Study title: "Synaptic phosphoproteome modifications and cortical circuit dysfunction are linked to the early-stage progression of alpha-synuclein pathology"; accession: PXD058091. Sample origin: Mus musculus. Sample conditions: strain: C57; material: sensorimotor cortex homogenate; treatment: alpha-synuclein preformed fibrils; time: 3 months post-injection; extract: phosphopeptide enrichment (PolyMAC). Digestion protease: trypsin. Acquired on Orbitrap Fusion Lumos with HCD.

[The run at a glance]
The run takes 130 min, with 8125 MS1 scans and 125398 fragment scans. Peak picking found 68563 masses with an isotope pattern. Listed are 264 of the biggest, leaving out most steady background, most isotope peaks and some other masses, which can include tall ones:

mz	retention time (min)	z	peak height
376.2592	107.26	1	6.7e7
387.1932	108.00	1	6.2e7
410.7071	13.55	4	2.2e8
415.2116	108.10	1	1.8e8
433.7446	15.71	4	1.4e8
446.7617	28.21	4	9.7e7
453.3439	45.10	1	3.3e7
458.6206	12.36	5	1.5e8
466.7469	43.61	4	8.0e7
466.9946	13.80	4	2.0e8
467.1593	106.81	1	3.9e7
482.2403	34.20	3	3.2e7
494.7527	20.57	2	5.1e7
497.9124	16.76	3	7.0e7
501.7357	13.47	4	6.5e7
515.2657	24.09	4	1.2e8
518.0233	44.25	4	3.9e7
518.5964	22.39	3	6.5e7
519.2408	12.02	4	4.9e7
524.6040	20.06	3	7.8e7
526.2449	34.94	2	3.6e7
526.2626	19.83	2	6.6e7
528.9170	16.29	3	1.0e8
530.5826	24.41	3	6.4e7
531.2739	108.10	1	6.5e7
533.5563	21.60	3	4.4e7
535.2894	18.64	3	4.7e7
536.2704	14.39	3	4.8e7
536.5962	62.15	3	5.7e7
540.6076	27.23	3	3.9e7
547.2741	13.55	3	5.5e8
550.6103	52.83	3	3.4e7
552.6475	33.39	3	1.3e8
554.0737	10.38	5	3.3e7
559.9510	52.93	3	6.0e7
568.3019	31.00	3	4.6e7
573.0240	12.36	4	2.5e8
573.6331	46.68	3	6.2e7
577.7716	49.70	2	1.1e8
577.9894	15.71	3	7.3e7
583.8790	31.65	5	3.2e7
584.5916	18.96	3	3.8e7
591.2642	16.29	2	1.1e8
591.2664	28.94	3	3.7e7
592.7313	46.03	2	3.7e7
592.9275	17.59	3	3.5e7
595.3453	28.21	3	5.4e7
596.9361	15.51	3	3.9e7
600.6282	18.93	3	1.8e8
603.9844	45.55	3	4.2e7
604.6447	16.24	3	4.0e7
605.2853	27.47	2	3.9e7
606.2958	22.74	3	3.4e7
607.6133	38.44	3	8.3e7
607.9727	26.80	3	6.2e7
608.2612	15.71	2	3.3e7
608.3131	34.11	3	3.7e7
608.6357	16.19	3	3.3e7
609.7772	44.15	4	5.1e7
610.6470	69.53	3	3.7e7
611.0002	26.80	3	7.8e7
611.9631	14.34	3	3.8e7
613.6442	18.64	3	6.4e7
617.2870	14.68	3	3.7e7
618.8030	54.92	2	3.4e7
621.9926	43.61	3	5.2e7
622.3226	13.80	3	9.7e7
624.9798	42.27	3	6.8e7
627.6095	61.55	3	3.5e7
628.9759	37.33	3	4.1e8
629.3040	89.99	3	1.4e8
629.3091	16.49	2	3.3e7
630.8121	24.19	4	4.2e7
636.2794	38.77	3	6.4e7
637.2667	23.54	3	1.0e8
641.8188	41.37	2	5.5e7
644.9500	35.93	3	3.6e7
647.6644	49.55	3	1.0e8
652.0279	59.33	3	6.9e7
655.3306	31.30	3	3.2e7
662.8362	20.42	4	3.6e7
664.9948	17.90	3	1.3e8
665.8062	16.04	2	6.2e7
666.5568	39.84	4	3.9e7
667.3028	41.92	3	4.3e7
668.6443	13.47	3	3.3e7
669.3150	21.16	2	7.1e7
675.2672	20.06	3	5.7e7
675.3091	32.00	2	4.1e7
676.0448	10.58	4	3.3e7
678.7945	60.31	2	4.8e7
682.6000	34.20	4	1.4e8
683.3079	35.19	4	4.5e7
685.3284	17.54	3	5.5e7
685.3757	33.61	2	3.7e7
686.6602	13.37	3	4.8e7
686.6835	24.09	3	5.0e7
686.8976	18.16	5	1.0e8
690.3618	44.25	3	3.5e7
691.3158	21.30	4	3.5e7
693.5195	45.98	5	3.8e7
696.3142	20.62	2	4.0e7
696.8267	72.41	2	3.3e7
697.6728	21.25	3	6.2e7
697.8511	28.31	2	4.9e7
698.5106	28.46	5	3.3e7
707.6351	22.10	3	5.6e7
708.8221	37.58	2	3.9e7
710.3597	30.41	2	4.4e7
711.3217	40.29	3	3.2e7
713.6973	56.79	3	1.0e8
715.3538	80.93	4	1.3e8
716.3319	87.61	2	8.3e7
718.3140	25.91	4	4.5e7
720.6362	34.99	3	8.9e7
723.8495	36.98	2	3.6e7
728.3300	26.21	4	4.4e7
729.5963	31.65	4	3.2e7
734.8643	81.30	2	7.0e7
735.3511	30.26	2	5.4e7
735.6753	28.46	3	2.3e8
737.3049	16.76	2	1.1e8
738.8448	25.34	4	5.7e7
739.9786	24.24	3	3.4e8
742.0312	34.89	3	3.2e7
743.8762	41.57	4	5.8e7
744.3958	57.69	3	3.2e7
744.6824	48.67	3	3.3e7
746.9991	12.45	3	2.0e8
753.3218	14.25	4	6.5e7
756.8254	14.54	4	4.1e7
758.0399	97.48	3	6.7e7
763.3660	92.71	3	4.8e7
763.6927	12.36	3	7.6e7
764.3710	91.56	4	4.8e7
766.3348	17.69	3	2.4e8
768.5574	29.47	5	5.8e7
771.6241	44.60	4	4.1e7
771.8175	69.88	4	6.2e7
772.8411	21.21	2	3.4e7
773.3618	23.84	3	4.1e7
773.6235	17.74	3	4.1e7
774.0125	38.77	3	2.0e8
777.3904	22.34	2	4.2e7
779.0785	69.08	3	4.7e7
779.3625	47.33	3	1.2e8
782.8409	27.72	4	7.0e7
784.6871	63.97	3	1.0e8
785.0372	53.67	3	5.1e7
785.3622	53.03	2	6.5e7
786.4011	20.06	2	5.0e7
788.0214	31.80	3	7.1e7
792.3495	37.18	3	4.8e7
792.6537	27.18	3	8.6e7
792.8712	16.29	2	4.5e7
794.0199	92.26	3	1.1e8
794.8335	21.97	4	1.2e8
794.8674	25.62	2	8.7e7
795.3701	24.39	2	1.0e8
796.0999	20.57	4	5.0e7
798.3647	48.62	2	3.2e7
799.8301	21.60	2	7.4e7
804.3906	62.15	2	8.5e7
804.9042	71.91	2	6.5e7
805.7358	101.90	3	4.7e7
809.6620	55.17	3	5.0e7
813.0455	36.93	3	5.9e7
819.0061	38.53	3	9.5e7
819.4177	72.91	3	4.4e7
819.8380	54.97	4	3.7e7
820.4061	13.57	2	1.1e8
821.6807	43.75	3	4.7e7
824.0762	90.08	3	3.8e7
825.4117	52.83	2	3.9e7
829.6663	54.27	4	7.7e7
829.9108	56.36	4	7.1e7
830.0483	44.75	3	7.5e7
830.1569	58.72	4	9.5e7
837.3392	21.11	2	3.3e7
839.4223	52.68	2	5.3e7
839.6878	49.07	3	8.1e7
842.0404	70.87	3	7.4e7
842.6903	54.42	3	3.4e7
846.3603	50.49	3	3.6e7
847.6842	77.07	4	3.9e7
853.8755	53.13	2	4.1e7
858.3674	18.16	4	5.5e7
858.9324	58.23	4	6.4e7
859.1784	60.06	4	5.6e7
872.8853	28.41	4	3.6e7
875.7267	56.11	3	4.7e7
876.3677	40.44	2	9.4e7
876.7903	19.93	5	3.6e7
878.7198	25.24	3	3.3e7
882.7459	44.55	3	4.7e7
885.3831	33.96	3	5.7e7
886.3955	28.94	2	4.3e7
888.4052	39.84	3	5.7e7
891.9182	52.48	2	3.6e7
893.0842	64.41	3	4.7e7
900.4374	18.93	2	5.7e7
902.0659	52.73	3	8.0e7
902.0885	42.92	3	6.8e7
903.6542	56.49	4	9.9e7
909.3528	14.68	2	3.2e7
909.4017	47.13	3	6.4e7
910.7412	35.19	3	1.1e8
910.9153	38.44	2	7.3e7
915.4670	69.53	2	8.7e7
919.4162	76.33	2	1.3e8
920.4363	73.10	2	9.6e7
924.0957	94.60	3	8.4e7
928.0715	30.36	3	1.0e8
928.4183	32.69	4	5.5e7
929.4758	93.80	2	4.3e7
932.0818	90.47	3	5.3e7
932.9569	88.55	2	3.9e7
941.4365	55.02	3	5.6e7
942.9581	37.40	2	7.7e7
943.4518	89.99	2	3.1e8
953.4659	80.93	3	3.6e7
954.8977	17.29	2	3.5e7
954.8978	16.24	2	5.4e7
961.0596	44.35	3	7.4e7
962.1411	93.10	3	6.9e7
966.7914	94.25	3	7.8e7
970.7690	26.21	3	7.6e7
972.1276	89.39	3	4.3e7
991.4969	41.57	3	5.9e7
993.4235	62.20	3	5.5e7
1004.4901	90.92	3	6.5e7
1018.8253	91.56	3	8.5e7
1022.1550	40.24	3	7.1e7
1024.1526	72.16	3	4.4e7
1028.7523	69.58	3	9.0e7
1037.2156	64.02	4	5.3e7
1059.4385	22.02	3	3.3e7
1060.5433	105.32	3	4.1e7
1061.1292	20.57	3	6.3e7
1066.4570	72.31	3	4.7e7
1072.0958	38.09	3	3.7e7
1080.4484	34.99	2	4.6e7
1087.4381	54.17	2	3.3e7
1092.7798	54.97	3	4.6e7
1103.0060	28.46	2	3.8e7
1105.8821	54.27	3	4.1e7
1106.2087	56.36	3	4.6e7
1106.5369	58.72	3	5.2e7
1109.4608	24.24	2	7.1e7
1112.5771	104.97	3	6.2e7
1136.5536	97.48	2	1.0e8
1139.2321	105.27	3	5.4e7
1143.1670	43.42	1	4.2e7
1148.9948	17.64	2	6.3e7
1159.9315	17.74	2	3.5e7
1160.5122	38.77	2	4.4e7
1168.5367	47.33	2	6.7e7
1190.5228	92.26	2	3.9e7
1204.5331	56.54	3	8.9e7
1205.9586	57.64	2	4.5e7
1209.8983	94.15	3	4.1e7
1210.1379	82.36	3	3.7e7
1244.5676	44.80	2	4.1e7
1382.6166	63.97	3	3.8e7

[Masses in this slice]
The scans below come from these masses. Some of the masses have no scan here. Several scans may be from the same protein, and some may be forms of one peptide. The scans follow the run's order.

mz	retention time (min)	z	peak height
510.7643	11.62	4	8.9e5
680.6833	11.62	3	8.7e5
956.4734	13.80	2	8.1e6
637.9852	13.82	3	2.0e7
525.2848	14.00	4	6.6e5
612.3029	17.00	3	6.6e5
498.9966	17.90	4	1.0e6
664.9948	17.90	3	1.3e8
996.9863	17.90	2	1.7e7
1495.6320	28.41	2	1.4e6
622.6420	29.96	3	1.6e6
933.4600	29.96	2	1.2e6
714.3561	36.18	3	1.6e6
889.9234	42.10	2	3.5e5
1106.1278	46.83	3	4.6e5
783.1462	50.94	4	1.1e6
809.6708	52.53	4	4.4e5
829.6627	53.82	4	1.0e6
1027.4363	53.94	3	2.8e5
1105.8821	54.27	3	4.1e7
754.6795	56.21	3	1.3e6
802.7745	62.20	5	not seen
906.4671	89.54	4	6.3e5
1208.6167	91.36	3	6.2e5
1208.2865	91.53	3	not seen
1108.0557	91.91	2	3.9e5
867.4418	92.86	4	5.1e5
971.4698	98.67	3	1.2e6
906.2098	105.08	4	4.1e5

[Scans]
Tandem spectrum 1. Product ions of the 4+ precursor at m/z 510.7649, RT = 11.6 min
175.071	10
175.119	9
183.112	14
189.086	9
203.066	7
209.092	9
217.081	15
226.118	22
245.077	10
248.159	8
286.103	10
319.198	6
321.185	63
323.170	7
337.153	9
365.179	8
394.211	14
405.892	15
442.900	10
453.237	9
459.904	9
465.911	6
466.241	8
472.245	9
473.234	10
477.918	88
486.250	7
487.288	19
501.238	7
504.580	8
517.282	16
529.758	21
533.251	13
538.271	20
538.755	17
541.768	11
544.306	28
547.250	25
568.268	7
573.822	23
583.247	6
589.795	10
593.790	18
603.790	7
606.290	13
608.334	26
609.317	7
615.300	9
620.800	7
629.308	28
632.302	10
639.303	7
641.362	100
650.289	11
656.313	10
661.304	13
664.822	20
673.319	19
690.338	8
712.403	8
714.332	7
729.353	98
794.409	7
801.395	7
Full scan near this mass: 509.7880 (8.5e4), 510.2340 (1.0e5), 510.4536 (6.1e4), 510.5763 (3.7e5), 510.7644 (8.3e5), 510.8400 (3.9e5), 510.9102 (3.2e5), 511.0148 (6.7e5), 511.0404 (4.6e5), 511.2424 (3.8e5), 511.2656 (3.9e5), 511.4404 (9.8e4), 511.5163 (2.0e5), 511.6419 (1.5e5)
Identified fragments: 248.159 is y2 +TK, 319.198 is y3 +A, 487.288 is y5 +PA, 544.306 is y6 +G, 641.362 is y7 +P, 321.185 is y7 2+, 712.403 is y8 +A, 473.234 is b4, 673.319 is b6 +AE, 801.395 is b7 +K, 529.758 is b9 2+ +QE, 593.790 is b10 2+ +Q, 629.308 is b11 2+ +A, 664.822 is b12 2+ +A, 226.118 is b2-H2O, 620.800 is b11-NH3 2+, 656.313 is b12-NH3 2+, 323.170 is internal APGP, 394.211 is internal PGPAA
Best hit: KDTQAEKQEQAAAPGPAATK
Confidence: 99%
Alternatives: none found

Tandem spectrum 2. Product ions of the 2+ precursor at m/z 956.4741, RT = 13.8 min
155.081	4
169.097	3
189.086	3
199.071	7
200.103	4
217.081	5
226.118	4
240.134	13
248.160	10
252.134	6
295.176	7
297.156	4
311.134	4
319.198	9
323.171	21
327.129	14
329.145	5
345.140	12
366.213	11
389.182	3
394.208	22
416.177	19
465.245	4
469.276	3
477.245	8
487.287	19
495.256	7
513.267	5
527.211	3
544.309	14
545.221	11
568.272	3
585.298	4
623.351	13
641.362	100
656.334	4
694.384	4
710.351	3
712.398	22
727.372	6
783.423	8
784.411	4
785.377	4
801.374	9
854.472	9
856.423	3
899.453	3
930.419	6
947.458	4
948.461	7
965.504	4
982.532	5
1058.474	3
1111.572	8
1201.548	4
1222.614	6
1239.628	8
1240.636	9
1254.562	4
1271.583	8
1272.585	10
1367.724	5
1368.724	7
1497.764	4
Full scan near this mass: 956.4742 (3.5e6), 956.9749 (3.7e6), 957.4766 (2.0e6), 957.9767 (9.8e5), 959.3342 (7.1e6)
Relative to scan 1, this peptide measures about 128.10 Da lighter. The peaks in common include scan 1's y2, y3, y5, y6, y7 and y8. Moved by the same mass: scan 1's b4 to 345.140 (b3 here), b6 to 545.221 (b5 here).
Identified fragments: 248.160 is y2 +TK, 319.198 is y3 +A, 487.287 is y5 +PA, 544.309 is y6 +G, 641.362 is y7 +P, 712.398 is y8 +A, 854.472 is y10 +AA, 982.532 is y11 +Q, 1111.572 is y12 +E, 1239.628 is y13 +Q, 1367.724 is y14 +K, 784.411 is y16 2+ +AE, 217.081 is b2 +DT, 345.140 is b3 +Q, 416.177 is b4 +A, 545.221 is b5 +E, 801.374 is b7 +KQ, 930.419 is b8 +E, 1058.474 is b9 +Q, 1271.583 is b12 +AAA, 469.276 is y5-H2O, 623.351 is y7-H2O, 694.384 is y8-H2O, 965.504 is y11-NH3, 1222.614 is y13-NH3, 199.071 is b2-H2O, 327.129 is b3-H2O, 527.211 is b5-H2O, 1254.562 is b12-NH3, 189.086 is a2, 155.081 is internal PG, 169.097 is internal AP, 200.103 is internal QA, 226.118 is internal APG, 240.134 is internal AAP, 252.134 is internal PGP, 297.156 is internal AAPG, 311.134 is internal QAE-H2O, 323.171 is internal APGP, 329.145 is internal QAE, 394.208 is internal PGPAA, 495.256 is internal PGPAAT, 1240.636 is y13 isotope, 1272.585 is b12 isotope, 1368.724 is y14 isotope
Best hit: DTQAEKQEQAAAPGPAATK
Confidence: 99%
Alternatives: none found

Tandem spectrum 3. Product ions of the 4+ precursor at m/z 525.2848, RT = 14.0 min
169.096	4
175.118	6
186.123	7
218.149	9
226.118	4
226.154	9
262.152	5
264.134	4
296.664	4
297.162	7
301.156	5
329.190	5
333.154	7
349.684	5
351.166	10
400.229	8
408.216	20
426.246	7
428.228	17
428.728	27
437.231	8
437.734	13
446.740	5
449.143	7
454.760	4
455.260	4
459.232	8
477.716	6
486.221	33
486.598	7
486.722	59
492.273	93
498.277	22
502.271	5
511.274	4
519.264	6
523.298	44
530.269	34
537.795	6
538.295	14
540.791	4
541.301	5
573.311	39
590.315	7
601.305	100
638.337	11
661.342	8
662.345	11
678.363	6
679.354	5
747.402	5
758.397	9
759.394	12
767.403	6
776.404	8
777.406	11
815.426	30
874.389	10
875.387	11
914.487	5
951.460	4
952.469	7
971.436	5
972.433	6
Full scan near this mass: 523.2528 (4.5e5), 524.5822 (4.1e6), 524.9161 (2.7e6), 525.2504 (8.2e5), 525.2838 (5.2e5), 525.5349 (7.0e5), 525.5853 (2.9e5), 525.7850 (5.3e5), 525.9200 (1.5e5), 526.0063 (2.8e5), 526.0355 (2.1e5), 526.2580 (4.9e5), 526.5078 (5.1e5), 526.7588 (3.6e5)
Identified fragments: 218.149 is y2 +AK, 590.315 is y6, 815.426 is y8 +PQ, 408.216 is y8 2+, 914.487 is y9 +V, 678.363 is y13 2+, 638.337 is y19 3+, 186.123 is b2 +GK, 169.096 is b2-NH3
Best hit: GKSASSPKPDTKVPQATAEAK
Confidence: 90%
Alternatives: none found

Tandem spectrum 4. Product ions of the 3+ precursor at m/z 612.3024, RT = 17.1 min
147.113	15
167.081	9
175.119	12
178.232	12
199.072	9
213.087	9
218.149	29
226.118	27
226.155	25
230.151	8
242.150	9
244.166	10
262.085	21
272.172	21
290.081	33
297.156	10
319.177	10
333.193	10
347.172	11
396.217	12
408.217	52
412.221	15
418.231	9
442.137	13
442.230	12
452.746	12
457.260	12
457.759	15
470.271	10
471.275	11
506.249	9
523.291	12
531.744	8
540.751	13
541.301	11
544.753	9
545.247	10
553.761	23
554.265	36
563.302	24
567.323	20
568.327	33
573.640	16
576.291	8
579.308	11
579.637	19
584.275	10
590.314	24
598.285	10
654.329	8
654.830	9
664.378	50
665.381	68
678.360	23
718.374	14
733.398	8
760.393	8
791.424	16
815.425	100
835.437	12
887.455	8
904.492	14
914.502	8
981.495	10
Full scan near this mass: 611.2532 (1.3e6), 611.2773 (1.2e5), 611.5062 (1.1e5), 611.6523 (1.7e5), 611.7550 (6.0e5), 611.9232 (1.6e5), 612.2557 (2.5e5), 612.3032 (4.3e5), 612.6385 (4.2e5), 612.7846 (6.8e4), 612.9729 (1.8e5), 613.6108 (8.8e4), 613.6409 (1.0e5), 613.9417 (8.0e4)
Compared with scan 3, this peptide measures about 263.22 Da lighter. Recurring here: scan 3's y2, y6, y8, y8 2+, y9 and y13 2+.
Identified fragments: 147.113 is y1 +K, 218.149 is y2 +A, 418.231 is y4 +AE, 590.314 is y6 +AT, 718.374 is y7 +Q, 815.425 is y8 +P, 408.217 is y8 2+, 914.502 is y9 +V, 678.360 is y13 2+, 733.398 is y14-H2O 2+, 412.221 is b8-H3PO4 2+, 760.393 is b15-H3PO4 2+, 579.637 is p-H3PO4 3+, 297.156 is internal PQA, 442.230 is internal KPDT, 541.301 is internal PDTKV, 598.285 is internal PQATAE
Best hit: SS(ph)PKPDTKVPQATAEAK
Confidence: 55%
Alternatives: S(ph)SPKPDTKVPQATAEAK 45%
The peaks do not settle the modification site.

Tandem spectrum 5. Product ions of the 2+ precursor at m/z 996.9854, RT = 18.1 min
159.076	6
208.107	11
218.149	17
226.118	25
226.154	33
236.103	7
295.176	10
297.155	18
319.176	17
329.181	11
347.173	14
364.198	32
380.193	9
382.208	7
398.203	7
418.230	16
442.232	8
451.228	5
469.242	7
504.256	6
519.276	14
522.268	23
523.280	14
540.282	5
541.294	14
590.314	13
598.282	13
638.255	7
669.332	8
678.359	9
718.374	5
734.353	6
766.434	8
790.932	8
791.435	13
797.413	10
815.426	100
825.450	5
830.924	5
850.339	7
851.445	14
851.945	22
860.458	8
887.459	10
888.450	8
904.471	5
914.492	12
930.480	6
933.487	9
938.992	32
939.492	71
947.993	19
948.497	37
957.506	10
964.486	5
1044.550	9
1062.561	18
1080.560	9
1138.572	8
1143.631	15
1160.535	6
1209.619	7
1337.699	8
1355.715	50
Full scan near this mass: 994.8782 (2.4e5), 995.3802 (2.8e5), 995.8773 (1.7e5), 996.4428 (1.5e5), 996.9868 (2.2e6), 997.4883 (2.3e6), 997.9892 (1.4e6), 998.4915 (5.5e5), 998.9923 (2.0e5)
Against scan 3, the neutral mass is about 105.15 Da lighter. The peaks in common include scan 3's y2, y6, y8, y9 and y13 2+.
Identified fragments: 218.149 is y2 +AK, 418.230 is y4 +AE, 519.276 is y5 +T, 590.314 is y6 +A, 718.374 is y7 +Q, 815.426 is y8 +P, 914.492 is y9 +V, 1143.631 is y11 +TK, 1355.715 is y13 +PD, 678.359 is y13 2+, 790.932 is y15 2+ +PK, 159.076 is b2 +SA, 638.255 is b6, 850.339 is b8 +PD, 329.181 is y3-H2O, 797.413 is y8-H2O, 1337.699 is y13-H2O, 825.450 is y16-H3PO4 2+, 904.471 is y18-H3PO4 2+, 540.282 is b6-H3PO4, 1080.560 is b11-H3PO4, 1160.535 is b11-H2O, 947.993 is p-H3PO4 2+, 297.155 is internal PQA, 398.203 is internal PQAT, 442.232 is internal KPDT, 469.242 is internal PQATA, 541.294 is internal PDTKV, 598.282 is internal PQATAE, 791.435 is y15 2+ isotope, 948.497 is p-H3PO4 2+ isotope
Best hit: SASS(ph)PKPDTKVPQATAEAK
Confidence: 95%
Alternatives: none found

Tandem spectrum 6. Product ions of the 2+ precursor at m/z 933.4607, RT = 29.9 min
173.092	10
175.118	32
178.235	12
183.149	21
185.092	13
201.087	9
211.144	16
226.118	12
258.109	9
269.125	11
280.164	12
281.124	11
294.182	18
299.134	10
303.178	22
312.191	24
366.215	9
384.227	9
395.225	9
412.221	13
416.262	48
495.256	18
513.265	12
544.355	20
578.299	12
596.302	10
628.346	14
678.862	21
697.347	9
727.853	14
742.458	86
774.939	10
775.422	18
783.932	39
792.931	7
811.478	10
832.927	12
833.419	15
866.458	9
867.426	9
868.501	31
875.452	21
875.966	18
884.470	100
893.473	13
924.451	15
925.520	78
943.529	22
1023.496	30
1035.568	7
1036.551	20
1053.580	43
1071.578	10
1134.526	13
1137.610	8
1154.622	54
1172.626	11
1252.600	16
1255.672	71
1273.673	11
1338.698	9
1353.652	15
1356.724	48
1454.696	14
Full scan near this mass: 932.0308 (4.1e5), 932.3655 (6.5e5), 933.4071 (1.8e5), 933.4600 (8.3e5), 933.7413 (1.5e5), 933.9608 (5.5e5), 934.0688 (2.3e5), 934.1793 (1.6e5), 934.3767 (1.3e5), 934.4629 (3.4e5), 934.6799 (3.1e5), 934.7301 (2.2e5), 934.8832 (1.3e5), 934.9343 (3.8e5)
Identified fragments: 175.118 is y1 +R, 303.178 is y2 +Q, 416.262 is y3 +L, 544.355 is y4 +K, 742.458 is y6 +PT, 1023.496 is y9 +GGS(ph), 1252.600 is y11 +TQ, 1353.652 is y12 +T, 1454.696 is y13 +T, 727.853 is y13 2+, 832.927 is y15 2+ +PL, 299.134 is b4, 412.221 is b5 +L, 513.265 is b6 +T, 811.478 is y7-H3PO4, 868.501 is y8-H3PO4, 925.520 is y9-H3PO4, 1053.580 is y10-H3PO4, 1134.526 is y10-NH3, 1154.622 is y11-H3PO4, 1255.672 is y12-H3PO4, 628.346 is y12-H3PO4 2+, 1356.724 is y13-H3PO4, 678.862 is y13-H3PO4 2+, 783.932 is y15-H3PO4 2+, 867.426 is y16-H2O 2+, 281.124 is b4-H2O, 495.256 is b6-H2O, 596.302 is b7-H2O, 697.347 is b8-H2O, 384.227 is a5, 884.470 is p-H3PO4 2+, 924.451 is p-H2O 2+, 183.149 is internal PL-CO, 185.092 is internal SP, 211.144 is internal PL, 294.182 is internal PLT-H2O, 312.191 is internal PLT
Best hit: GGSPLTTTQGGS(ph)PTKLQR
Confidence: 99%
Alternatives: none found

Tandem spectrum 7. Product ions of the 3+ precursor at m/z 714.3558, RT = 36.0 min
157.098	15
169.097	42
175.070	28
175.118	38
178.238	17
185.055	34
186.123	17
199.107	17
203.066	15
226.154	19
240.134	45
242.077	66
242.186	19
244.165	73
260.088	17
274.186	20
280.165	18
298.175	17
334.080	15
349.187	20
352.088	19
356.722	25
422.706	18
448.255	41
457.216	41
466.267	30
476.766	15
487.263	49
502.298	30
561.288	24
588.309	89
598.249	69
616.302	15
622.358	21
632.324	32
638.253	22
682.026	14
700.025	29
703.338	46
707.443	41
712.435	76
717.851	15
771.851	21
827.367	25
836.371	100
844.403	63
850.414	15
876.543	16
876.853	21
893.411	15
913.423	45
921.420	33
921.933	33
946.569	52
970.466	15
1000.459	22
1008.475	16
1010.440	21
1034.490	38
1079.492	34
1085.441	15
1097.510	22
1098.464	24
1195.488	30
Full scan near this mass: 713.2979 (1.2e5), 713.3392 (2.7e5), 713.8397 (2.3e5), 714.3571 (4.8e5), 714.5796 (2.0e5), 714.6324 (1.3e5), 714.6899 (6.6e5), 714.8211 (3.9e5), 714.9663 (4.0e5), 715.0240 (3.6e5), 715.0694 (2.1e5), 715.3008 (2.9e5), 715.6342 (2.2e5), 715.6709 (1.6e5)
Identified fragments: 244.165 is y2 +PK, 561.288 is y5 +TSE, 632.324 is y6 +A, 844.403 is y8 +PD, 422.706 is y8 2+, 1195.488 is y11 +PSS(ph), 598.249 is y11 2+, 242.186 is b2 +LK, 707.443 is b7, 946.569 is b10 +PAA, 226.154 is y2-H2O, 913.423 is y9-H3PO4, 457.216 is y9-H3PO4 2+, 1000.459 is y10-H3PO4, 1097.510 is y11-H3PO4, 240.134 is internal PAA, 280.165 is internal PTV-H2O, 298.175 is internal PTV, 334.080 is internal PSS(ph)-H2O, 352.088 is internal PSS(ph), 466.267 is internal PAPTV
Best hit: LKPAPTVPAAPSS(ph)PDATSEPK
Confidence: 90%
Alternatives: none found

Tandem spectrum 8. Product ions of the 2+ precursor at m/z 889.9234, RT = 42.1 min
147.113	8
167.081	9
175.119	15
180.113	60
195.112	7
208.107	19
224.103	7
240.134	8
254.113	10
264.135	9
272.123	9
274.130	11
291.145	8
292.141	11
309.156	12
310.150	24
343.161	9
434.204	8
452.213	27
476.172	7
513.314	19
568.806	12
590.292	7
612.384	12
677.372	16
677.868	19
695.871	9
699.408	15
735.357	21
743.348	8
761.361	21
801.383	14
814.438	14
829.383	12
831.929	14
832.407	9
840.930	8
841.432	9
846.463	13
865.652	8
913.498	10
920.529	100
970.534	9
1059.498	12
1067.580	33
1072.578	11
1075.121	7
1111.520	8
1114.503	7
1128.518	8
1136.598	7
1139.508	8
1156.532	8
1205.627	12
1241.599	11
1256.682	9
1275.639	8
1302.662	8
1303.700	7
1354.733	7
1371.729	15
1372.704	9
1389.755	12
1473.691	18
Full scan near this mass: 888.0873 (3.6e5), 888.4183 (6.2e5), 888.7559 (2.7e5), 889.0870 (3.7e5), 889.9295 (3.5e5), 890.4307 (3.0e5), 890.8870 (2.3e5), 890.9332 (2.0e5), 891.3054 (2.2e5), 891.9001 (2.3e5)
Identified fragments: 175.119 is y1 +R, 513.314 is y4 +PLQ, 612.384 is y5 +V, 699.408 is y6 +S, 814.438 is y7 +D, 913.498 is y8 +V, 970.534 is y9 +G, 1067.580 is y10 +P, 1136.598 is y11-H3PO4, 568.806 is y11-H3PO4 2+, 272.123 is b3-H2O, 343.161 is b4-H2O, 840.930 is p-H3PO4 2+, 841.432 is p-H3PO4 2+ isotope
Best hit: TSTAPSS(ph)PGVDSVPLQR
Confidence: 98%
Alternatives: none found

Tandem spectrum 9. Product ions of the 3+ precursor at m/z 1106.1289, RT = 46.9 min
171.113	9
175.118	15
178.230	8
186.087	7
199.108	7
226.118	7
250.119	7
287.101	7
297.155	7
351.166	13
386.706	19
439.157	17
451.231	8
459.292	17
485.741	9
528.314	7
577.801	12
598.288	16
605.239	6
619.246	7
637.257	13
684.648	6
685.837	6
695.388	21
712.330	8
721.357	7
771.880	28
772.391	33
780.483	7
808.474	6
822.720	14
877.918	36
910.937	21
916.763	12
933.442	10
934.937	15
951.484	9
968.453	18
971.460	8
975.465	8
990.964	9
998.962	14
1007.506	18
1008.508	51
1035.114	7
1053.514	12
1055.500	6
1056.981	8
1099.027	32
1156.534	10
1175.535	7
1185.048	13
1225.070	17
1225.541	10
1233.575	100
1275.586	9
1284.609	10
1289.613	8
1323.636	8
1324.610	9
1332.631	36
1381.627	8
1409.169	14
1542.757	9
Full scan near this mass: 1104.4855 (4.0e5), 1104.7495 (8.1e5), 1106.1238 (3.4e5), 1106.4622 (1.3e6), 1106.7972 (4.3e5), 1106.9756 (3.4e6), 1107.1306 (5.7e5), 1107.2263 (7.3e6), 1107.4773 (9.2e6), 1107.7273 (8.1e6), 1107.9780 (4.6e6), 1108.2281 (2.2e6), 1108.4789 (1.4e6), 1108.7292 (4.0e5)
Identified fragments: 175.118 is y1 +R, 772.391 is y6, 386.706 is y6 2+, 451.231 is y7 2+ +E, 1381.627 is y11, 287.101 is b4, 485.741 is y8-H3PO4 2+, 577.801 is y10-H3PO4 2+, 685.837 is y12-H3PO4 2+, 721.357 is y13-H3PO4 2+, 1542.757 is y14-H3PO4, 771.880 is y14-H3PO4 2+, 877.918 is y16-H3PO4 2+, 934.937 is y17-H3PO4 2+, 998.962 is y18-H3PO4 2+, 1055.500 is y19-H3PO4 2+, 1099.027 is y20-H3PO4 2+, 1156.534 is y21-H3PO4 2+, 1185.048 is y22-H3PO4 2+, 1225.541 is y22-NH3 2+, 1233.575 is y23-H3PO4 2+, 1332.631 is y25-H3PO4 2+, 171.113 is internal PT-CO, 199.108 is internal PT, 598.288 is internal PGDSLQ
Best hit: GDGGST(ph)PTPGDSLQNPDTASEALS(ph)EPESQRR
Confidence: 40%
Alternatives: GDGGST(ph)PTPGDSLQNPDTAS(ph)EALSEPESQRR 20%; GDGGS(ph)TPTPGDSLQNPDTASEALS(ph)EPESQRR 20%; GDGGS(ph)TPTPGDSLQNPDTAS(ph)EALSEPESQRR 10%
The peaks do not settle the modification site.

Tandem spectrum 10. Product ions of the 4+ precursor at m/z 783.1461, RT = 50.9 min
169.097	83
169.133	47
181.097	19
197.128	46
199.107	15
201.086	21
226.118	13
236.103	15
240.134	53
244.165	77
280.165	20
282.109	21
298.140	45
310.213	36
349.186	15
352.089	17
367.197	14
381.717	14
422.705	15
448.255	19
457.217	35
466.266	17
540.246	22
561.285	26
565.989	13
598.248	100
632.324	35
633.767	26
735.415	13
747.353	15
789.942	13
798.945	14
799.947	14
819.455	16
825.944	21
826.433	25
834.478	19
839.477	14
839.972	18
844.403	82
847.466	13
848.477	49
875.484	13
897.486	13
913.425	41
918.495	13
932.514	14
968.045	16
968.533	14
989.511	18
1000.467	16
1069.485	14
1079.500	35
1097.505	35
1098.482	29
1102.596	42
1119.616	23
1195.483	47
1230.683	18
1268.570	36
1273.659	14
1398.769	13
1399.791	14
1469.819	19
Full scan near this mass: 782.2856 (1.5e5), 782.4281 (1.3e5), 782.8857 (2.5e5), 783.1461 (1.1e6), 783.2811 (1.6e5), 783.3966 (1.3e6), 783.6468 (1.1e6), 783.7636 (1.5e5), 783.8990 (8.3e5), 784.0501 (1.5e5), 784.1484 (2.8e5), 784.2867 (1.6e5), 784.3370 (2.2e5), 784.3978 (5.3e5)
Against scan 7, the neutral mass is about 988.51 Da heavier. The peaks in common include that scan's y2, y5, y6, y8, y8 2+, y11 and y11 2+. Shifted by that mass: scan 7's b2 to 1230.683 (b11 here).
Identified fragments: 244.165 is y2 +PK, 561.285 is y5 +TSE, 632.324 is y6 +A, 747.353 is y7 +D, 844.403 is y8 +P, 422.705 is y8 2+, 1195.483 is y11 +PSS(ph), 598.248 is y11 2+, 633.767 is y12 2+ +A, 197.128 is b2 +PV, 310.213 is b3 +L, 875.484 is b8, 989.511 is b9 +N, 1102.596 is b10 +L, 1230.683 is b11 +K, 1398.769 is b13 +PA, 798.945 is b15 2+ +PT, 848.477 is b16 2+ +V, 565.989 is b16 3+, 932.514 is b18 2+ +PA, 968.045 is b19 2+ +A, 913.425 is y9-H3PO4, 457.217 is y9-H3PO4 2+, 1000.467 is y10-H3PO4, 1097.505 is y11-H3PO4, 789.942 is b15-H2O 2+, 839.477 is b16-H2O 2+, 839.972 is b16-NH3 2+, 169.133 is a2, 169.097 is internal PA, 181.097 is internal PT-H2O, 199.107 is internal PT, 240.134 is internal PAA, 352.089 is internal PSS(ph), 367.197 is internal PAPT, 466.266 is internal PAPTV
Best hit: PVLLNNHSNLKPAPTVPAAPSS(ph)PDATSEPK
Confidence: 98%
Alternatives: none found

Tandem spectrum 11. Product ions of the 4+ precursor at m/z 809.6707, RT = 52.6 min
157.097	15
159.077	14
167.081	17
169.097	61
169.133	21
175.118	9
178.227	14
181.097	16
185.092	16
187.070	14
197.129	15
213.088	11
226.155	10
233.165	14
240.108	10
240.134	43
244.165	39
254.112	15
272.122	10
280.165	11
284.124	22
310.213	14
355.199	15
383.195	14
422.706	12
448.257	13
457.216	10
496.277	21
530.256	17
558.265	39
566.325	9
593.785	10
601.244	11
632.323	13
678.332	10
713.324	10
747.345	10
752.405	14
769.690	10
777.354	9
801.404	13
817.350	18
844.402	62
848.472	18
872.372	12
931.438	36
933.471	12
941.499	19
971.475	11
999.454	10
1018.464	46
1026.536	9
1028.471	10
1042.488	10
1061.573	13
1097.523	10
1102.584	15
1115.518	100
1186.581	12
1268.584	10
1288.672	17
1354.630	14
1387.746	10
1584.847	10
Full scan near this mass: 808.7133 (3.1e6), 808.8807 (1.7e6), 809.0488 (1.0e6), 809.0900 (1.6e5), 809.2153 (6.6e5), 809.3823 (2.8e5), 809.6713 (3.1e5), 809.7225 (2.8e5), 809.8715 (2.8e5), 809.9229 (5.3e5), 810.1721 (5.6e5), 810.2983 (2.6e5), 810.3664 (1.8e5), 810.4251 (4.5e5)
Against scan 10, the neutral mass is about 106.10 Da heavier. Recurring here: scan 10's y2, y6, y7, y8 and y8 2+.
Identified fragments: 244.165 is y2 +PK, 632.323 is y6, 747.345 is y7 +D, 844.402 is y8 +P, 422.706 is y8 2+, 931.438 is y9 +S, 1018.464 is y10 +S, 1115.518 is y11 +P, 558.265 is y11 2+, 593.785 is y12 2+ +A, 1354.630 is y14 +PA, 187.070 is b2 +AD, 284.124 is b3 +P, 383.195 is b4 +V, 496.277 is b5 +L, 1288.672 is b12, 1584.847 is b15 +KPA, 941.499 is b18 2+ +PTV, 226.155 is y2-H2O, 355.199 is y3-H2O, 457.216 is y9-H2O 2+, 1097.523 is y11-H2O, 159.077 is a2, 157.097 is internal PS-CO, 167.081 is internal PS-H2O, 169.097 is internal PA, 169.133 is internal PV-CO, 185.092 is internal PS, 197.129 is internal PV, 213.088 is internal DP, 240.134 is internal PAA, 254.112 is internal PSS-H2O, 272.122 is internal PSS, 310.213 is internal PVL, 601.244 is internal PDATSE
Best hit: ADPVLLNNHSNLKPAPTVPAAPSSPDATSEPK
Confidence: 90%
Alternatives: none found

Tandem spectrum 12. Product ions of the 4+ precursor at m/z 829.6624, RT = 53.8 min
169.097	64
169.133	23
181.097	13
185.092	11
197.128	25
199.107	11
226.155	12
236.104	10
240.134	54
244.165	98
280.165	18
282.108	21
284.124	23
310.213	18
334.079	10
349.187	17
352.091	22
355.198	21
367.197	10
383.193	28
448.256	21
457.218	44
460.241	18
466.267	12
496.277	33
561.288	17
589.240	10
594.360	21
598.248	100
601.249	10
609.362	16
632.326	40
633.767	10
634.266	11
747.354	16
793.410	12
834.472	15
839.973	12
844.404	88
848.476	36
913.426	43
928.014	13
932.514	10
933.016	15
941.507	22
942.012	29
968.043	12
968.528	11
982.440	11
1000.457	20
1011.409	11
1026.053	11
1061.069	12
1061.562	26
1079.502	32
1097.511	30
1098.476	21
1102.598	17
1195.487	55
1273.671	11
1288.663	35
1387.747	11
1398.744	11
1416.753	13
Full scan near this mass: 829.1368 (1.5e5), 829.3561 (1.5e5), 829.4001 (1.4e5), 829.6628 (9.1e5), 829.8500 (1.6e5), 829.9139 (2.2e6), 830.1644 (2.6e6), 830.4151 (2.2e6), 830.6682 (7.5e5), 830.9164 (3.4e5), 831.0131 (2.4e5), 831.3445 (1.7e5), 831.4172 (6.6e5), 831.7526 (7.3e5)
Against scan 11, this peptide measures about 79.97 Da heavier. Shared peaks include scan 11's b4, b5, b12, b18 2+, y2, y6, y7 and y8. Shifted by that mass, divided by the ion's charge: that scan's y9 to 1011.409, y11 to 1195.487, y11 2+ to 598.248, y12 2+ to 633.767.
Identified fragments: 244.165 is y2 +PK, 460.241 is y4 +SE, 561.288 is y5 +T, 632.326 is y6 +A, 747.354 is y7 +D, 844.404 is y8 +P, 1011.409 is y9 +S(ph), 1195.487 is y11 +PS, 598.248 is y11 2+, 633.767 is y12 2+ +A, 284.124 is b3 +ADP, 383.193 is b4 +V, 496.277 is b5 +L, 609.362 is b6 +L, 1288.663 is b12, 1416.753 is b13 +K, 941.507 is b18 2+, 1061.069 is b21 2+ +PAA, 226.155 is y2-H2O, 355.198 is y3-H2O, 913.426 is y9-H3PO4, 457.218 is y9-H3PO4 2+, 1000.457 is y10-H3PO4, 1097.511 is y11-H3PO4, 589.240 is y11-H2O 2+, 1398.744 is b13-H2O, 932.514 is b18-H2O 2+, 169.097 is internal PA, 169.133 is internal PV-CO, 181.097 is internal PT-H2O, 185.092 is internal PS, 197.128 is internal PV, 199.107 is internal PT, 240.134 is internal PAA, 310.213 is internal PVL, 334.079 is internal PSS(ph)-H2O, 352.091 is internal PSS(ph), 367.197 is internal PAPT, 466.267 is internal PAPTV, 601.249 is internal PDATSE, 634.266 is y12 2+ isotope, 933.016 is b18-H2O 2+ isotope, 942.012 is b18 2+ isotope, 1061.562 is b21 2+ isotope
Best hit: ADPVLLNNHSNLKPAPTVPAAPSS(ph)PDATSEPK
Confidence: 98%
Alternatives: none found

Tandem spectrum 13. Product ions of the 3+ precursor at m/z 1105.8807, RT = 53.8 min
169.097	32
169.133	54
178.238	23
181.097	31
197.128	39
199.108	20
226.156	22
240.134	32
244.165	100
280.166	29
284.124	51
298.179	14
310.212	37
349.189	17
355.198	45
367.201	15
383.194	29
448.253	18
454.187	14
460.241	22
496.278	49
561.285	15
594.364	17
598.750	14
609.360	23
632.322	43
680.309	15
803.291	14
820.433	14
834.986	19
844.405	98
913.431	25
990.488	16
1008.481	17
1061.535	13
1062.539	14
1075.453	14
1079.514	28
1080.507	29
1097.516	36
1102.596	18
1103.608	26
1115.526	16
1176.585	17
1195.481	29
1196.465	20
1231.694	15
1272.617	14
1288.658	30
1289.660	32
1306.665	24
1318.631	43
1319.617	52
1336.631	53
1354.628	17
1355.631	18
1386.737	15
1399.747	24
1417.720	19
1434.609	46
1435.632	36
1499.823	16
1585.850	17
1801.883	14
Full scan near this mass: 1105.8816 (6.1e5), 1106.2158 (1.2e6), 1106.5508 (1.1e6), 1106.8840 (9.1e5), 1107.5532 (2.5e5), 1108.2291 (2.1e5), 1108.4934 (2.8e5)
The same neutral mass as scan 12, at another charge and at about the same time. The peaks in common include that scan's b6, b12, y2, y4, y5, y6, y8 and y11.
Identified fragments: 244.165 is y2 +PK, 460.241 is y4 +SE, 561.285 is y5 +T, 632.322 is y6 +A, 844.405 is y8 +PD, 1195.481 is y11 +PSS(ph), 1434.609 is y14 +PAA, 284.124 is b3 +ADP, 383.194 is b4 +V, 496.278 is b5 +L, 609.360 is b6 +L, 1061.535 is b10, 1288.658 is b12 +NL, 226.156 is y2-H2O, 355.198 is y3-H2O, 913.431 is y9-H3PO4, 1097.516 is y11-H3PO4, 1336.631 is y14-H3PO4, 1801.883 is y19-H3PO4, 820.433 is b8-NH3, 1399.747 is b13-NH3, 169.097 is internal PA, 169.133 is internal PV-CO, 181.097 is internal PT-H2O, 197.128 is internal PV, 199.108 is internal PT, 240.134 is internal PAA, 310.212 is internal PVL, 1062.539 is b10 isotope, 1289.660 is b12 isotope
Best hit: ADPVLLNNHSNLKPAPTVPAAPSS(ph)PDATSEPK
Confidence: 80%
Alternatives: ADPVLLNNHSNLKPAPTVPAAPS(ph)SPDATSEPK 10%
The peaks do not settle the modification site.

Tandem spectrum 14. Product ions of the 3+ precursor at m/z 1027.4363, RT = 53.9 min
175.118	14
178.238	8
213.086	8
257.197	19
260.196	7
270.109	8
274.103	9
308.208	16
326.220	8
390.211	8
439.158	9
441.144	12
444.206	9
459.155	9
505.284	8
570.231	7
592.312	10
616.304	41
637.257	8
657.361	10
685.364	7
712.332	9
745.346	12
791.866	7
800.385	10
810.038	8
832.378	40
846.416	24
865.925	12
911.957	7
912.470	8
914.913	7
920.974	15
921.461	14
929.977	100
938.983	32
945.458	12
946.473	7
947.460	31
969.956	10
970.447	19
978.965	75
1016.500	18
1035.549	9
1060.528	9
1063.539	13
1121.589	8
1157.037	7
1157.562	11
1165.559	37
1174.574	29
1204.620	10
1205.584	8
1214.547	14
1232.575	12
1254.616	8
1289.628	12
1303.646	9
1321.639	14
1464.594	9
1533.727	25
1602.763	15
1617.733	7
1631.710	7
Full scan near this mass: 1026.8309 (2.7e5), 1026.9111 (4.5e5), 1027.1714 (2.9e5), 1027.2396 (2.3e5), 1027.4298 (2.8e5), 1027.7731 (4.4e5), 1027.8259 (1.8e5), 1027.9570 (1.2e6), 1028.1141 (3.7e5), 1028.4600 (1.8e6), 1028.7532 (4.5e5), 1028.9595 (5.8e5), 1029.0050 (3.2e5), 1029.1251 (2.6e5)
Identified fragments: 175.118 is y1 +R, 390.211 is y3 +SQ, 616.304 is y5 +PE, 745.346 is y6 +E, 832.378 is y7 +S, 945.458 is y8 +L, 1016.500 is y9 +A, 1232.575 is y11 +SE
Best hit: GDGGST(ph)PTPGDSLQNPDTASEALSEPESQR
Confidence: 35%
Alternatives: GDGGSTPT(ph)PGDSLQNPDTASEALSEPESQR 20%; GDGGS(ph)TPTPGDSLQNPDTASEALSEPESQR 15%; GDGGSTPTPGDSLQNPDT(ph)ASEALSEPESQR 5%
The peaks do not settle the modification site.

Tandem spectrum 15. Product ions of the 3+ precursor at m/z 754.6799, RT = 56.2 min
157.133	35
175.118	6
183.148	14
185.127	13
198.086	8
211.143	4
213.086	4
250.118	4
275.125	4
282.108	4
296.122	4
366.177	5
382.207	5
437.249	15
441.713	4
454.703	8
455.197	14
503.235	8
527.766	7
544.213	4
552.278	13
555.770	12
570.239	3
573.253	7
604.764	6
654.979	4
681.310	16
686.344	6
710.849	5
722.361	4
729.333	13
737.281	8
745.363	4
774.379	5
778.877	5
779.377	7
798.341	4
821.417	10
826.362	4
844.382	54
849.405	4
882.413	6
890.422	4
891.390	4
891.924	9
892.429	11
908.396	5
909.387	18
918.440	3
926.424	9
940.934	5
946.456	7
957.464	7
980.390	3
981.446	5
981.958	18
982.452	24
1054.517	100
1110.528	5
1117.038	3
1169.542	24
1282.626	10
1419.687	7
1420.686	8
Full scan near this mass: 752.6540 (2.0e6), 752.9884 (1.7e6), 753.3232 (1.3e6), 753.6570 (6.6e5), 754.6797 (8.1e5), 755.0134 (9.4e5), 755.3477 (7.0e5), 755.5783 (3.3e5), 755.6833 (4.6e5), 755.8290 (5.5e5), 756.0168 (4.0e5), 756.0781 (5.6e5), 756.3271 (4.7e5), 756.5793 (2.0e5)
Identified fragments: 437.249 is y3 +RVY, 552.278 is y4 +D, 844.382 is y6 +YE, 957.464 is y7 +I, 1054.517 is y8 +P, 527.766 is y8 2+, 1169.542 is y9 +D, 1282.626 is y10 +I, 1419.687 is y11 +H, 778.877 is y12 2+ +H, 891.924 is y14 2+ +PE, 185.127 is b2 +AL, 980.390 is b8, 826.362 is y6-H2O, 926.424 is y15-H3PO4 2+, 382.207 is b4-H3PO4, 745.363 is b7-H3PO4, 882.413 is b8-H3PO4, 441.713 is b8-H3PO4 2+, 1110.528 is b10-H3PO4, 555.770 is b10-H3PO4 2+, 157.133 is a2, 183.148 is internal PI-CO, 211.143 is internal PI, 213.086 is internal DP, 275.125 is internal HH, 366.177 is internal HID, 503.235 is internal HHID, 729.333 is internal PEHHID, 774.379 is internal PIYEDR, 779.377 is y12 2+ isotope, 892.429 is y14 2+ isotope, 1420.686 is y11 isotope
Best hit: ALQS(ph)PEHHIDPIYEDRVY
Confidence: 99%
Alternatives: none found

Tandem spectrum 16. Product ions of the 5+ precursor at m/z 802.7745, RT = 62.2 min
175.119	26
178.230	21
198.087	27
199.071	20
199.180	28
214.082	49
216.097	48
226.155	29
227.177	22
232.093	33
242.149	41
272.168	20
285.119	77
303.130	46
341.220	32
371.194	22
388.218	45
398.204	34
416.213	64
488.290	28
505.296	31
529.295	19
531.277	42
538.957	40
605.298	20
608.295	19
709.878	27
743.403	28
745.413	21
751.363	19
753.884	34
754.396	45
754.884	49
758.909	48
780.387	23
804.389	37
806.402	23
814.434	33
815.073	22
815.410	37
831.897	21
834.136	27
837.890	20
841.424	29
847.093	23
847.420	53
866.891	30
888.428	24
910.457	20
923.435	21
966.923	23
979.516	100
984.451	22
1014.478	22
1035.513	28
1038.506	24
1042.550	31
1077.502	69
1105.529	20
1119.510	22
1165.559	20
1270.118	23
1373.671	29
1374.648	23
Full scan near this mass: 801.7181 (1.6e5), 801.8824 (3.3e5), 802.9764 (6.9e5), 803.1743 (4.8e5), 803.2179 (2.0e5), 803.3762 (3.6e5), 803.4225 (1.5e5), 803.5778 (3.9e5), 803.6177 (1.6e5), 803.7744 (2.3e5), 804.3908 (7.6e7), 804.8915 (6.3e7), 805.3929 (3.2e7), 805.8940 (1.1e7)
Identified fragments: 505.296 is y5, 743.403 is y7 +TH, 814.434 is y8 +A, 1042.550 is y10 +DL, 1373.671 is y13 +DSE, 751.363 is y14 2+ +Q, 815.410 is y15 2+ +K, 1035.513 is y19 2+, 1270.118 is y23 2+, 847.093 is y23 3+, 232.093 is b3 +SGS, 303.130 is b4 +A, 416.213 is b5 +L, 529.295 is b6 +L, 806.402 is y15-H2O 2+, 214.082 is b3-H2O, 285.119 is b4-H2O, 398.204 is b5-H2O, 388.218 is a5, 198.087 is internal GSA-H2O, 216.097 is internal GSA
Best hit: SGSALLQS(ph)QSSTEDPKDEPTELKQDSEDLATHSSALK
Confidence: 30%
Alternatives: SGSALLQSQS(ph)STEDPKDEPTELKQDSEDLATHSSALK 25%; SGSALLQSQSS(ph)TEDPKDEPTELKQDSEDLATHSSALK 20%; SGSALLQSQSST(ph)EDPKDEPTELKQDSEDLATHSSALK 10%
The peaks do not settle the modification site.

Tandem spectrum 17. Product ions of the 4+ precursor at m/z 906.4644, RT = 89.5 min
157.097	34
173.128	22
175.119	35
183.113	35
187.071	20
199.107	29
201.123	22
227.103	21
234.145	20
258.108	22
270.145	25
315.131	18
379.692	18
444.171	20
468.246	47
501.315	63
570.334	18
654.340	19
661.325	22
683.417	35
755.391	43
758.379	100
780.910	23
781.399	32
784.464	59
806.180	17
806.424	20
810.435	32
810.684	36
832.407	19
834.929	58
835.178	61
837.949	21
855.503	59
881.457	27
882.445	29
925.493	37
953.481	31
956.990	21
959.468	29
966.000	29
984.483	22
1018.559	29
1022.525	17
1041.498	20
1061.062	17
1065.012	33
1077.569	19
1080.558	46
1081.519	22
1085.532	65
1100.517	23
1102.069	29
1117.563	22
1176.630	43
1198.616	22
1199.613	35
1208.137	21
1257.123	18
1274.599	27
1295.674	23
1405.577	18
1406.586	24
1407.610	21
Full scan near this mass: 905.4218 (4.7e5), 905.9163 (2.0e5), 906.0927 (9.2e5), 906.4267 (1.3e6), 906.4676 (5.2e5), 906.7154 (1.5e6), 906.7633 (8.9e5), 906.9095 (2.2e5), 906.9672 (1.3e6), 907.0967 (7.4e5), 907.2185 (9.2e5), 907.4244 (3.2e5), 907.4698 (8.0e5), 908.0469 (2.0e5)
Identified fragments: 175.119 is y1 +R, 501.315 is y4 +PTK, 781.399 is y6 +LS(ph), 882.445 is y7 +T, 953.481 is y8 +A, 1274.599 is y11 +GTY, 201.123 is b2 +VT, 810.435 is b8, 570.334 is y5-H3PO4, 683.417 is y6-H3PO4, 784.464 is y7-H3PO4, 855.503 is y8-H3PO4, 1018.559 is y9-H3PO4, 1176.630 is y11-H3PO4, 1117.563 is y20-NH3 2+, 183.113 is b2-H2O, 270.145 is b3-H2O, 173.128 is a2
Best hit: VTSPPTVQSTISSSPIHQLSSTIGTYATLS(ph)PTKR
Confidence: 90%
Alternatives: none found
Probably mixed in: ADQELMTYSHDNIIC(cam)GITSVSFSK (3+, m/z 906.09): 187.071 is b2, 234.145 is y2, 315.131 is b3, 444.171 is b4, 468.246 is y4, 755.391 is y7, 925.493 is y9, 1085.532 is y10, 1198.616 is y11, 1405.577 is b12

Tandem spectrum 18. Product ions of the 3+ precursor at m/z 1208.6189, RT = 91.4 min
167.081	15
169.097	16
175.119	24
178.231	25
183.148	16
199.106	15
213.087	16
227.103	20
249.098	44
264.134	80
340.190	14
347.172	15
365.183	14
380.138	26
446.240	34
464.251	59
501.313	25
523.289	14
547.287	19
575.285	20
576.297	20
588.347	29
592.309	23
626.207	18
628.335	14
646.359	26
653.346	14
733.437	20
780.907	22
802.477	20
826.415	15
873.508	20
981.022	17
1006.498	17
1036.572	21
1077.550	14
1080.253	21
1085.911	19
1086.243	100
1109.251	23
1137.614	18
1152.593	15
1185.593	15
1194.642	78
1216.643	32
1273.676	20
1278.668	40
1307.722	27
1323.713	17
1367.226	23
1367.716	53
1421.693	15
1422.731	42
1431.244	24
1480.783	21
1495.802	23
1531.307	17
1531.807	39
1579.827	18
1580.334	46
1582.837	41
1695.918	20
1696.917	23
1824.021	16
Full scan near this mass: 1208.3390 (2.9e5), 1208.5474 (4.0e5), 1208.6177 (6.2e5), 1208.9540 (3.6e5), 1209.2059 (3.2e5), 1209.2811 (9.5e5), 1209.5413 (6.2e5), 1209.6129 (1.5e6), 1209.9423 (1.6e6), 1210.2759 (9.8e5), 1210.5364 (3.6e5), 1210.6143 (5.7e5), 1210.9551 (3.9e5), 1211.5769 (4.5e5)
Identified fragments: 175.119 is y1 +R, 501.313 is y4 +PTK, 588.347 is y5 +S, 802.477 is y7 +TL, 873.508 is y8 +A, 1036.572 is y9 +Y, 1137.614 is y10 +T, 1194.642 is y11 +G, 1307.722 is y12 +I, 1495.802 is y14 +ST, 1582.837 is y15 +S, 1695.918 is y16 +L, 981.022 is y18 2+ +HQ, 1216.643 is y23 2+, 1323.713 is y25 2+ +TI, 1367.226 is y26 2+ +S, 1431.244 is y27 2+ +Q, 1480.783 is y28 2+ +V, 1531.307 is y29 2+ +T, 1579.827 is y30 2+ +P, 1085.911 is y31 3+ +P, 1422.731 is y27-NH3 2+, 464.251 is b5-H3PO4, 523.289 is internal PPTVQ, 1086.243 is y31 3+ isotope, 1367.716 is y26 2+ isotope, 1531.807 is y29 2+ isotope, 1580.334 is y30 2+ isotope, 1696.917 is y16 isotope
Best hit: VTS(ph)PPTVQSTISSSPIHQLSSTIGTYATLSPTKR as its M+1 isotope
Confidence: 75%
Alternatives: VT(ph)SPPTVQSTISSSPIHQLSSTIGTYATLSPTKR as its M+1 isotope 25%
The peaks do not settle the modification site.

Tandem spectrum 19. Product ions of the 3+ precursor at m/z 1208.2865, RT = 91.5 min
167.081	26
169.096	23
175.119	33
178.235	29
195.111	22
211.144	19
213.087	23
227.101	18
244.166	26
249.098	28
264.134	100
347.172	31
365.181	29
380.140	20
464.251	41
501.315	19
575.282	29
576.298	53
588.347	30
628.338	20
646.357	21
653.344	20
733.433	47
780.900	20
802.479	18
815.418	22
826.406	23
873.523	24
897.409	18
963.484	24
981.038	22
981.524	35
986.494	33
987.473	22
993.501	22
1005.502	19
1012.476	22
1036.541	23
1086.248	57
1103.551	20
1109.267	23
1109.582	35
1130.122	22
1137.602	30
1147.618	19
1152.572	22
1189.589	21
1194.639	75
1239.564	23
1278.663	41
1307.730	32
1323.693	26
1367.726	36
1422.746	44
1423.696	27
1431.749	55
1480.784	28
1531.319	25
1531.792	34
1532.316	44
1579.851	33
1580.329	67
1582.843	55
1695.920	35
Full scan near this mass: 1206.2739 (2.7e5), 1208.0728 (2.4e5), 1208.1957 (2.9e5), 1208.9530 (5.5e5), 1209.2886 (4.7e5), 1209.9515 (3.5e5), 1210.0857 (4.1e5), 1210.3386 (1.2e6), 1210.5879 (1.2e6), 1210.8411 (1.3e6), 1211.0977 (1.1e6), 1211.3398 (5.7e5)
Identified fragments: 175.119 is y1 +R, 501.315 is y4 +PTK, 588.347 is y5 +S, 802.479 is y7 +TL, 873.523 is y8 +A, 1194.639 is y11 +GTY, 1307.730 is y12 +I, 1582.843 is y15 +SST, 1695.920 is y16 +L, 981.038 is y18 2+ +HQ, 1323.693 is y25 2+, 1480.784 is y28 2+ +VQS, 1531.319 is y29 2+ +T, 1579.851 is y30 2+ +P, 1422.746 is y27-NH3 2+, 464.251 is b5-H3PO4, 1012.476 is b19-NH3 2+, 1109.582 is b22-H3PO4 2+
Best hit: VTS(ph)PPTVQSTISSSPIHQLSSTIGTYATLSPTKR
Confidence: 65%
Alternatives: VT(ph)SPPTVQSTISSSPIHQLSSTIGTYATLSPTKR 20%
The peaks do not settle the modification site.

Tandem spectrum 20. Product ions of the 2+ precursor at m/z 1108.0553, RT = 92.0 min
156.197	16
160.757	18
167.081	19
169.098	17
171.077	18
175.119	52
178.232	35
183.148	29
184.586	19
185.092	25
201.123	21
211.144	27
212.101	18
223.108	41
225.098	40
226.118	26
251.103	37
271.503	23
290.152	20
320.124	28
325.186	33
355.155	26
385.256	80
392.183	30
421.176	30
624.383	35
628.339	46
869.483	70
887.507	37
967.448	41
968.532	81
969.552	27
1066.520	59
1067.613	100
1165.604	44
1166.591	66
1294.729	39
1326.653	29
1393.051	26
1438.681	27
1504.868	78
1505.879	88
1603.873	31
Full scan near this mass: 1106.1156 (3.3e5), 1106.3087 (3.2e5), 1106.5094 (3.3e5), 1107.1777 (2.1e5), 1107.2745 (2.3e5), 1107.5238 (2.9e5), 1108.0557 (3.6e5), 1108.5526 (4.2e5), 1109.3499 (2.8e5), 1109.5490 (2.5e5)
Identified fragments: 175.119 is y1 +R, 385.256 is y3 +PI, 967.448 is y9, 1066.520 is y10 +V, 1165.604 is y11 +V, 251.103 is b2 +SY, 624.383 is y6-H3PO4, 869.483 is y9-H3PO4, 1067.613 is y11-H3PO4, 1294.729 is y13-H3PO4, 1504.868 is y15-H3PO4, 320.124 is b3-H2O, 421.176 is b4-H2O, 223.108 is a2, 167.081 is internal SP-H2O, 183.148 is internal PI-CO, 185.092 is internal SP, 211.144 is internal PI, 325.186 is internal PIN, 1505.879 is y15-H3PO4 isotope
Best hit: SYSTSSPINIVVSSAGLS(ph)PIR
Confidence: 90%
Alternatives: none found

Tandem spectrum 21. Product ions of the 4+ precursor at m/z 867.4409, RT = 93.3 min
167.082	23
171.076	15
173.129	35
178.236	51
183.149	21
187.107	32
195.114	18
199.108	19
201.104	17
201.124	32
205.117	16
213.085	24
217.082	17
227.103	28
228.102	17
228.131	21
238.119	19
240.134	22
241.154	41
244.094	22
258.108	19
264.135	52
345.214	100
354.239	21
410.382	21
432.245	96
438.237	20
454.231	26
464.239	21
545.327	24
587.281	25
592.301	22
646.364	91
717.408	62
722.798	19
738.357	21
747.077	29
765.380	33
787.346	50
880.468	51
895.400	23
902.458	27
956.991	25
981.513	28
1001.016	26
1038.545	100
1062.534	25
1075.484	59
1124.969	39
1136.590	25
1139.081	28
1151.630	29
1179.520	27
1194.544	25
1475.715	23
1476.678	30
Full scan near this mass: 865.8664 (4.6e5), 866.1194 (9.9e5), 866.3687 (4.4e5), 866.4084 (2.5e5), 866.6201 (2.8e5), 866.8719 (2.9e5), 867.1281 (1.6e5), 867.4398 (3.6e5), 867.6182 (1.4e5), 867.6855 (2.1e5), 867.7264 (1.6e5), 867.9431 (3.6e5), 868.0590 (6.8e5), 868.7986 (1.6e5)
Identified fragments: 345.214 is y3 +PTK, 432.245 is y4 +S, 545.327 is y5 +L, 646.364 is y6 +T, 717.408 is y7 +A, 880.468 is y8 +Y, 981.513 is y9 +T, 1038.545 is y10 +G, 1151.630 is y11 +I, 902.458 is y26 3+, 201.124 is b2 +VT, 173.129 is a2
Best hit: VTS(ph)PPTVQSTISSSPIHQLSSTIGTYATLSPTK
Confidence: 30%
Alternatives: VTSPPTVQSTISSS(ph)PIHQLSSTIGTYATLSPTK 20%; VTSPPTVQS(ph)TISSSPIHQLSSTIGTYATLSPTK 10%; VTSPPTVQSTISS(ph)SPIHQLSSTIGTYATLSPTK 5%
The peaks do not settle the modification site.

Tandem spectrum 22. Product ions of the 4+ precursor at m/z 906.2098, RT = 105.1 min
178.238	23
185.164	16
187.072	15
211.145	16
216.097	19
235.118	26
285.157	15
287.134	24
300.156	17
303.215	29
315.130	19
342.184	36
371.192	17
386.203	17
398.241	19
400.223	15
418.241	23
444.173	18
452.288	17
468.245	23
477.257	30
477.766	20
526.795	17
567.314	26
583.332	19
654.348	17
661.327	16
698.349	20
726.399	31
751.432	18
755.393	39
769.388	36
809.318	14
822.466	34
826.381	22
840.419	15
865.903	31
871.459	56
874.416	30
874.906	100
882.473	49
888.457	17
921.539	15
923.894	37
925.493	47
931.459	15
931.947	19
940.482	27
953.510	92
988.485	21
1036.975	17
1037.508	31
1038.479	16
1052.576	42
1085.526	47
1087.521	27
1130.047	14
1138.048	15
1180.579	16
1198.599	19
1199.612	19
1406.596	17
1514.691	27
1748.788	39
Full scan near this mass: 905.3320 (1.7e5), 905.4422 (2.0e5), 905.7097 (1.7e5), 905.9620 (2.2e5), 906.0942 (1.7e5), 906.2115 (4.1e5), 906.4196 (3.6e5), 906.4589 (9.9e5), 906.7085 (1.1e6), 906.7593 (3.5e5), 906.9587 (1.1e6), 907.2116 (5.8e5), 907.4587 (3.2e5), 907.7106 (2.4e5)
Identified fragments: 303.215 is y2 +RK, 418.241 is y3 +D, 661.327 is y5 +QD, 871.459 is y7 +PL, 1038.479 is y8 +S(ph), 342.184 is b3 +MPI, 583.332 is b5 +IQ, 698.349 is b6 +D, 769.388 is b7 +A, 882.473 is b8 +L, 953.510 is b9 +A, 1052.576 is b10 +V, 400.223 is y3-H2O, 940.482 is y8-H3PO4, 874.416 is y15-H3PO4 2+, 285.157 is internal NAV, 287.134 is internal TNA, 300.156 is internal DAL, 371.192 is internal DALA, 386.203 is internal TNAV, 398.241 is internal NAVI, 452.288 is internal PIIQ
Best hit: MPIIQDALAVLTNAVIIPHSGWENS(ph)PLQDDRK
Confidence: 85%
Alternatives: none found
Probably mixed in: ADQELMTYSHDNIIC(cam)GITSVSFSK (3+, m/z 906.09): 187.072 is b2, 315.130 is b3, 444.173 is b4, 468.245 is y4, 567.314 is y5, 654.348 is y6, 755.393 is y7, 925.493 is y9, 1085.526 is y10

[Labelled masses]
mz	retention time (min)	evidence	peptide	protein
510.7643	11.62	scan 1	KDTQAEKQEQAAAPGPAATK	Cend1
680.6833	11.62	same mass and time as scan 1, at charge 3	KDTQAEKQEQAAAPGPAATK	Cend1
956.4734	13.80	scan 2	DTQAEKQEQAAAPGPAATK	Cend1
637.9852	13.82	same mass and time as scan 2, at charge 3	DTQAEKQEQAAAPGPAATK	Cend1
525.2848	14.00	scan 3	GKSASSPKPDTKVPQATAEAK	Cend1
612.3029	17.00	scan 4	SS(ph)PKPDTKVPQATAEAK (site uncertain)	Cend1
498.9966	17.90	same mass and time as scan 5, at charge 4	SASS(ph)PKPDTKVPQATAEAK	Cend1
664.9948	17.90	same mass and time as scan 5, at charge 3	SASS(ph)PKPDTKVPQATAEAK	Cend1
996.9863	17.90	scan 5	SASS(ph)PKPDTKVPQATAEAK	Cend1
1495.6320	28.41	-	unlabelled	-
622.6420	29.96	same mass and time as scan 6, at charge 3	GGSPLTTTQGGS(ph)PTKLQR	Ctnnd2
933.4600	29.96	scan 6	GGSPLTTTQGGS(ph)PTKLQR	Ctnnd2
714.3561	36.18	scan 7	LKPAPTVPAAPSS(ph)PDATSEPK	Cend1
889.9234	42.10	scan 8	TSTAPSS(ph)PGVDSVPLQR	Ctnnd2
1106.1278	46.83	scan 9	GDGGST(ph)PTPGDSLQNPDTASEALS(ph)EPESQRR (site uncertain)	Miga2
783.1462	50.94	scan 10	PVLLNNHSNLKPAPTVPAAPSS(ph)PDATSEPK	Cend1
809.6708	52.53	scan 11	ADPVLLNNHSNLKPAPTVPAAPSSPDATSEPK	Cend1
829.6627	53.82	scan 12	ADPVLLNNHSNLKPAPTVPAAPSS(ph)PDATSEPK	Cend1
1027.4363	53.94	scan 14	GDGGST(ph)PTPGDSLQNPDTASEALSEPESQR (only a guess)	Miga2, if the peptide is right
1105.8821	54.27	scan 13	ADPVLLNNHSNLKPAPTVPAAPSS(ph)PDATSEPK (site uncertain)	Cend1
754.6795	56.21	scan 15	ALQS(ph)PEHHIDPIYEDRVY	Ctnnd2
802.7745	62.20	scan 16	SGSALLQS(ph)QSSTEDPKDEPTELKQDSEDLATHSSALK (site uncertain)	Rnf20
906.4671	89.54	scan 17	VTSPPTVQSTISSSPIHQLSSTIGTYATLS(ph)PTKR	Ctnnd2
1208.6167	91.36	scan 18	VTS(ph)PPTVQSTISSSPIHQLSSTIGTYATLSPTKR as its M+1 isotope (site uncertain)	Ctnnd2
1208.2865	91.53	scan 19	VTS(ph)PPTVQSTISSSPIHQLSSTIGTYATLSPTKR (site uncertain)	Ctnnd2
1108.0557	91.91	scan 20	SYSTSSPINIVVSSAGLS(ph)PIR	Ctnnd2
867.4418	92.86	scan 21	VTS(ph)PPTVQSTISSSPIHQLSSTIGTYATLSPTK (only a guess)	Ctnnd2, if the peptide is right
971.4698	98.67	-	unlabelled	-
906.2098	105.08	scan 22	MPIIQDALAVLTNAVIIPHSGWENS(ph)PLQDDRK	Ctnnd2

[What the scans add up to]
- Scans 1, 2, 3, 4, 5, 7, 10, 11, 12 and 13: 8 peptides of Cell cycle exit and neuronal differentiation protein 1 (Cend1, Q9JKC6). These scans cover residues 5-25, 42-61 and 67-98 of its 149 residues.
- Scans 6, 8, 15, 17, 18, 19, 20 and 22: 6 peptides of Catenin delta-2 (Ctnnd2, O35927). These scans cover residues 262-279, 307-361, 409-426, 452-468 and 669-700 of its 1247 residues. Scan 21 may belong here too.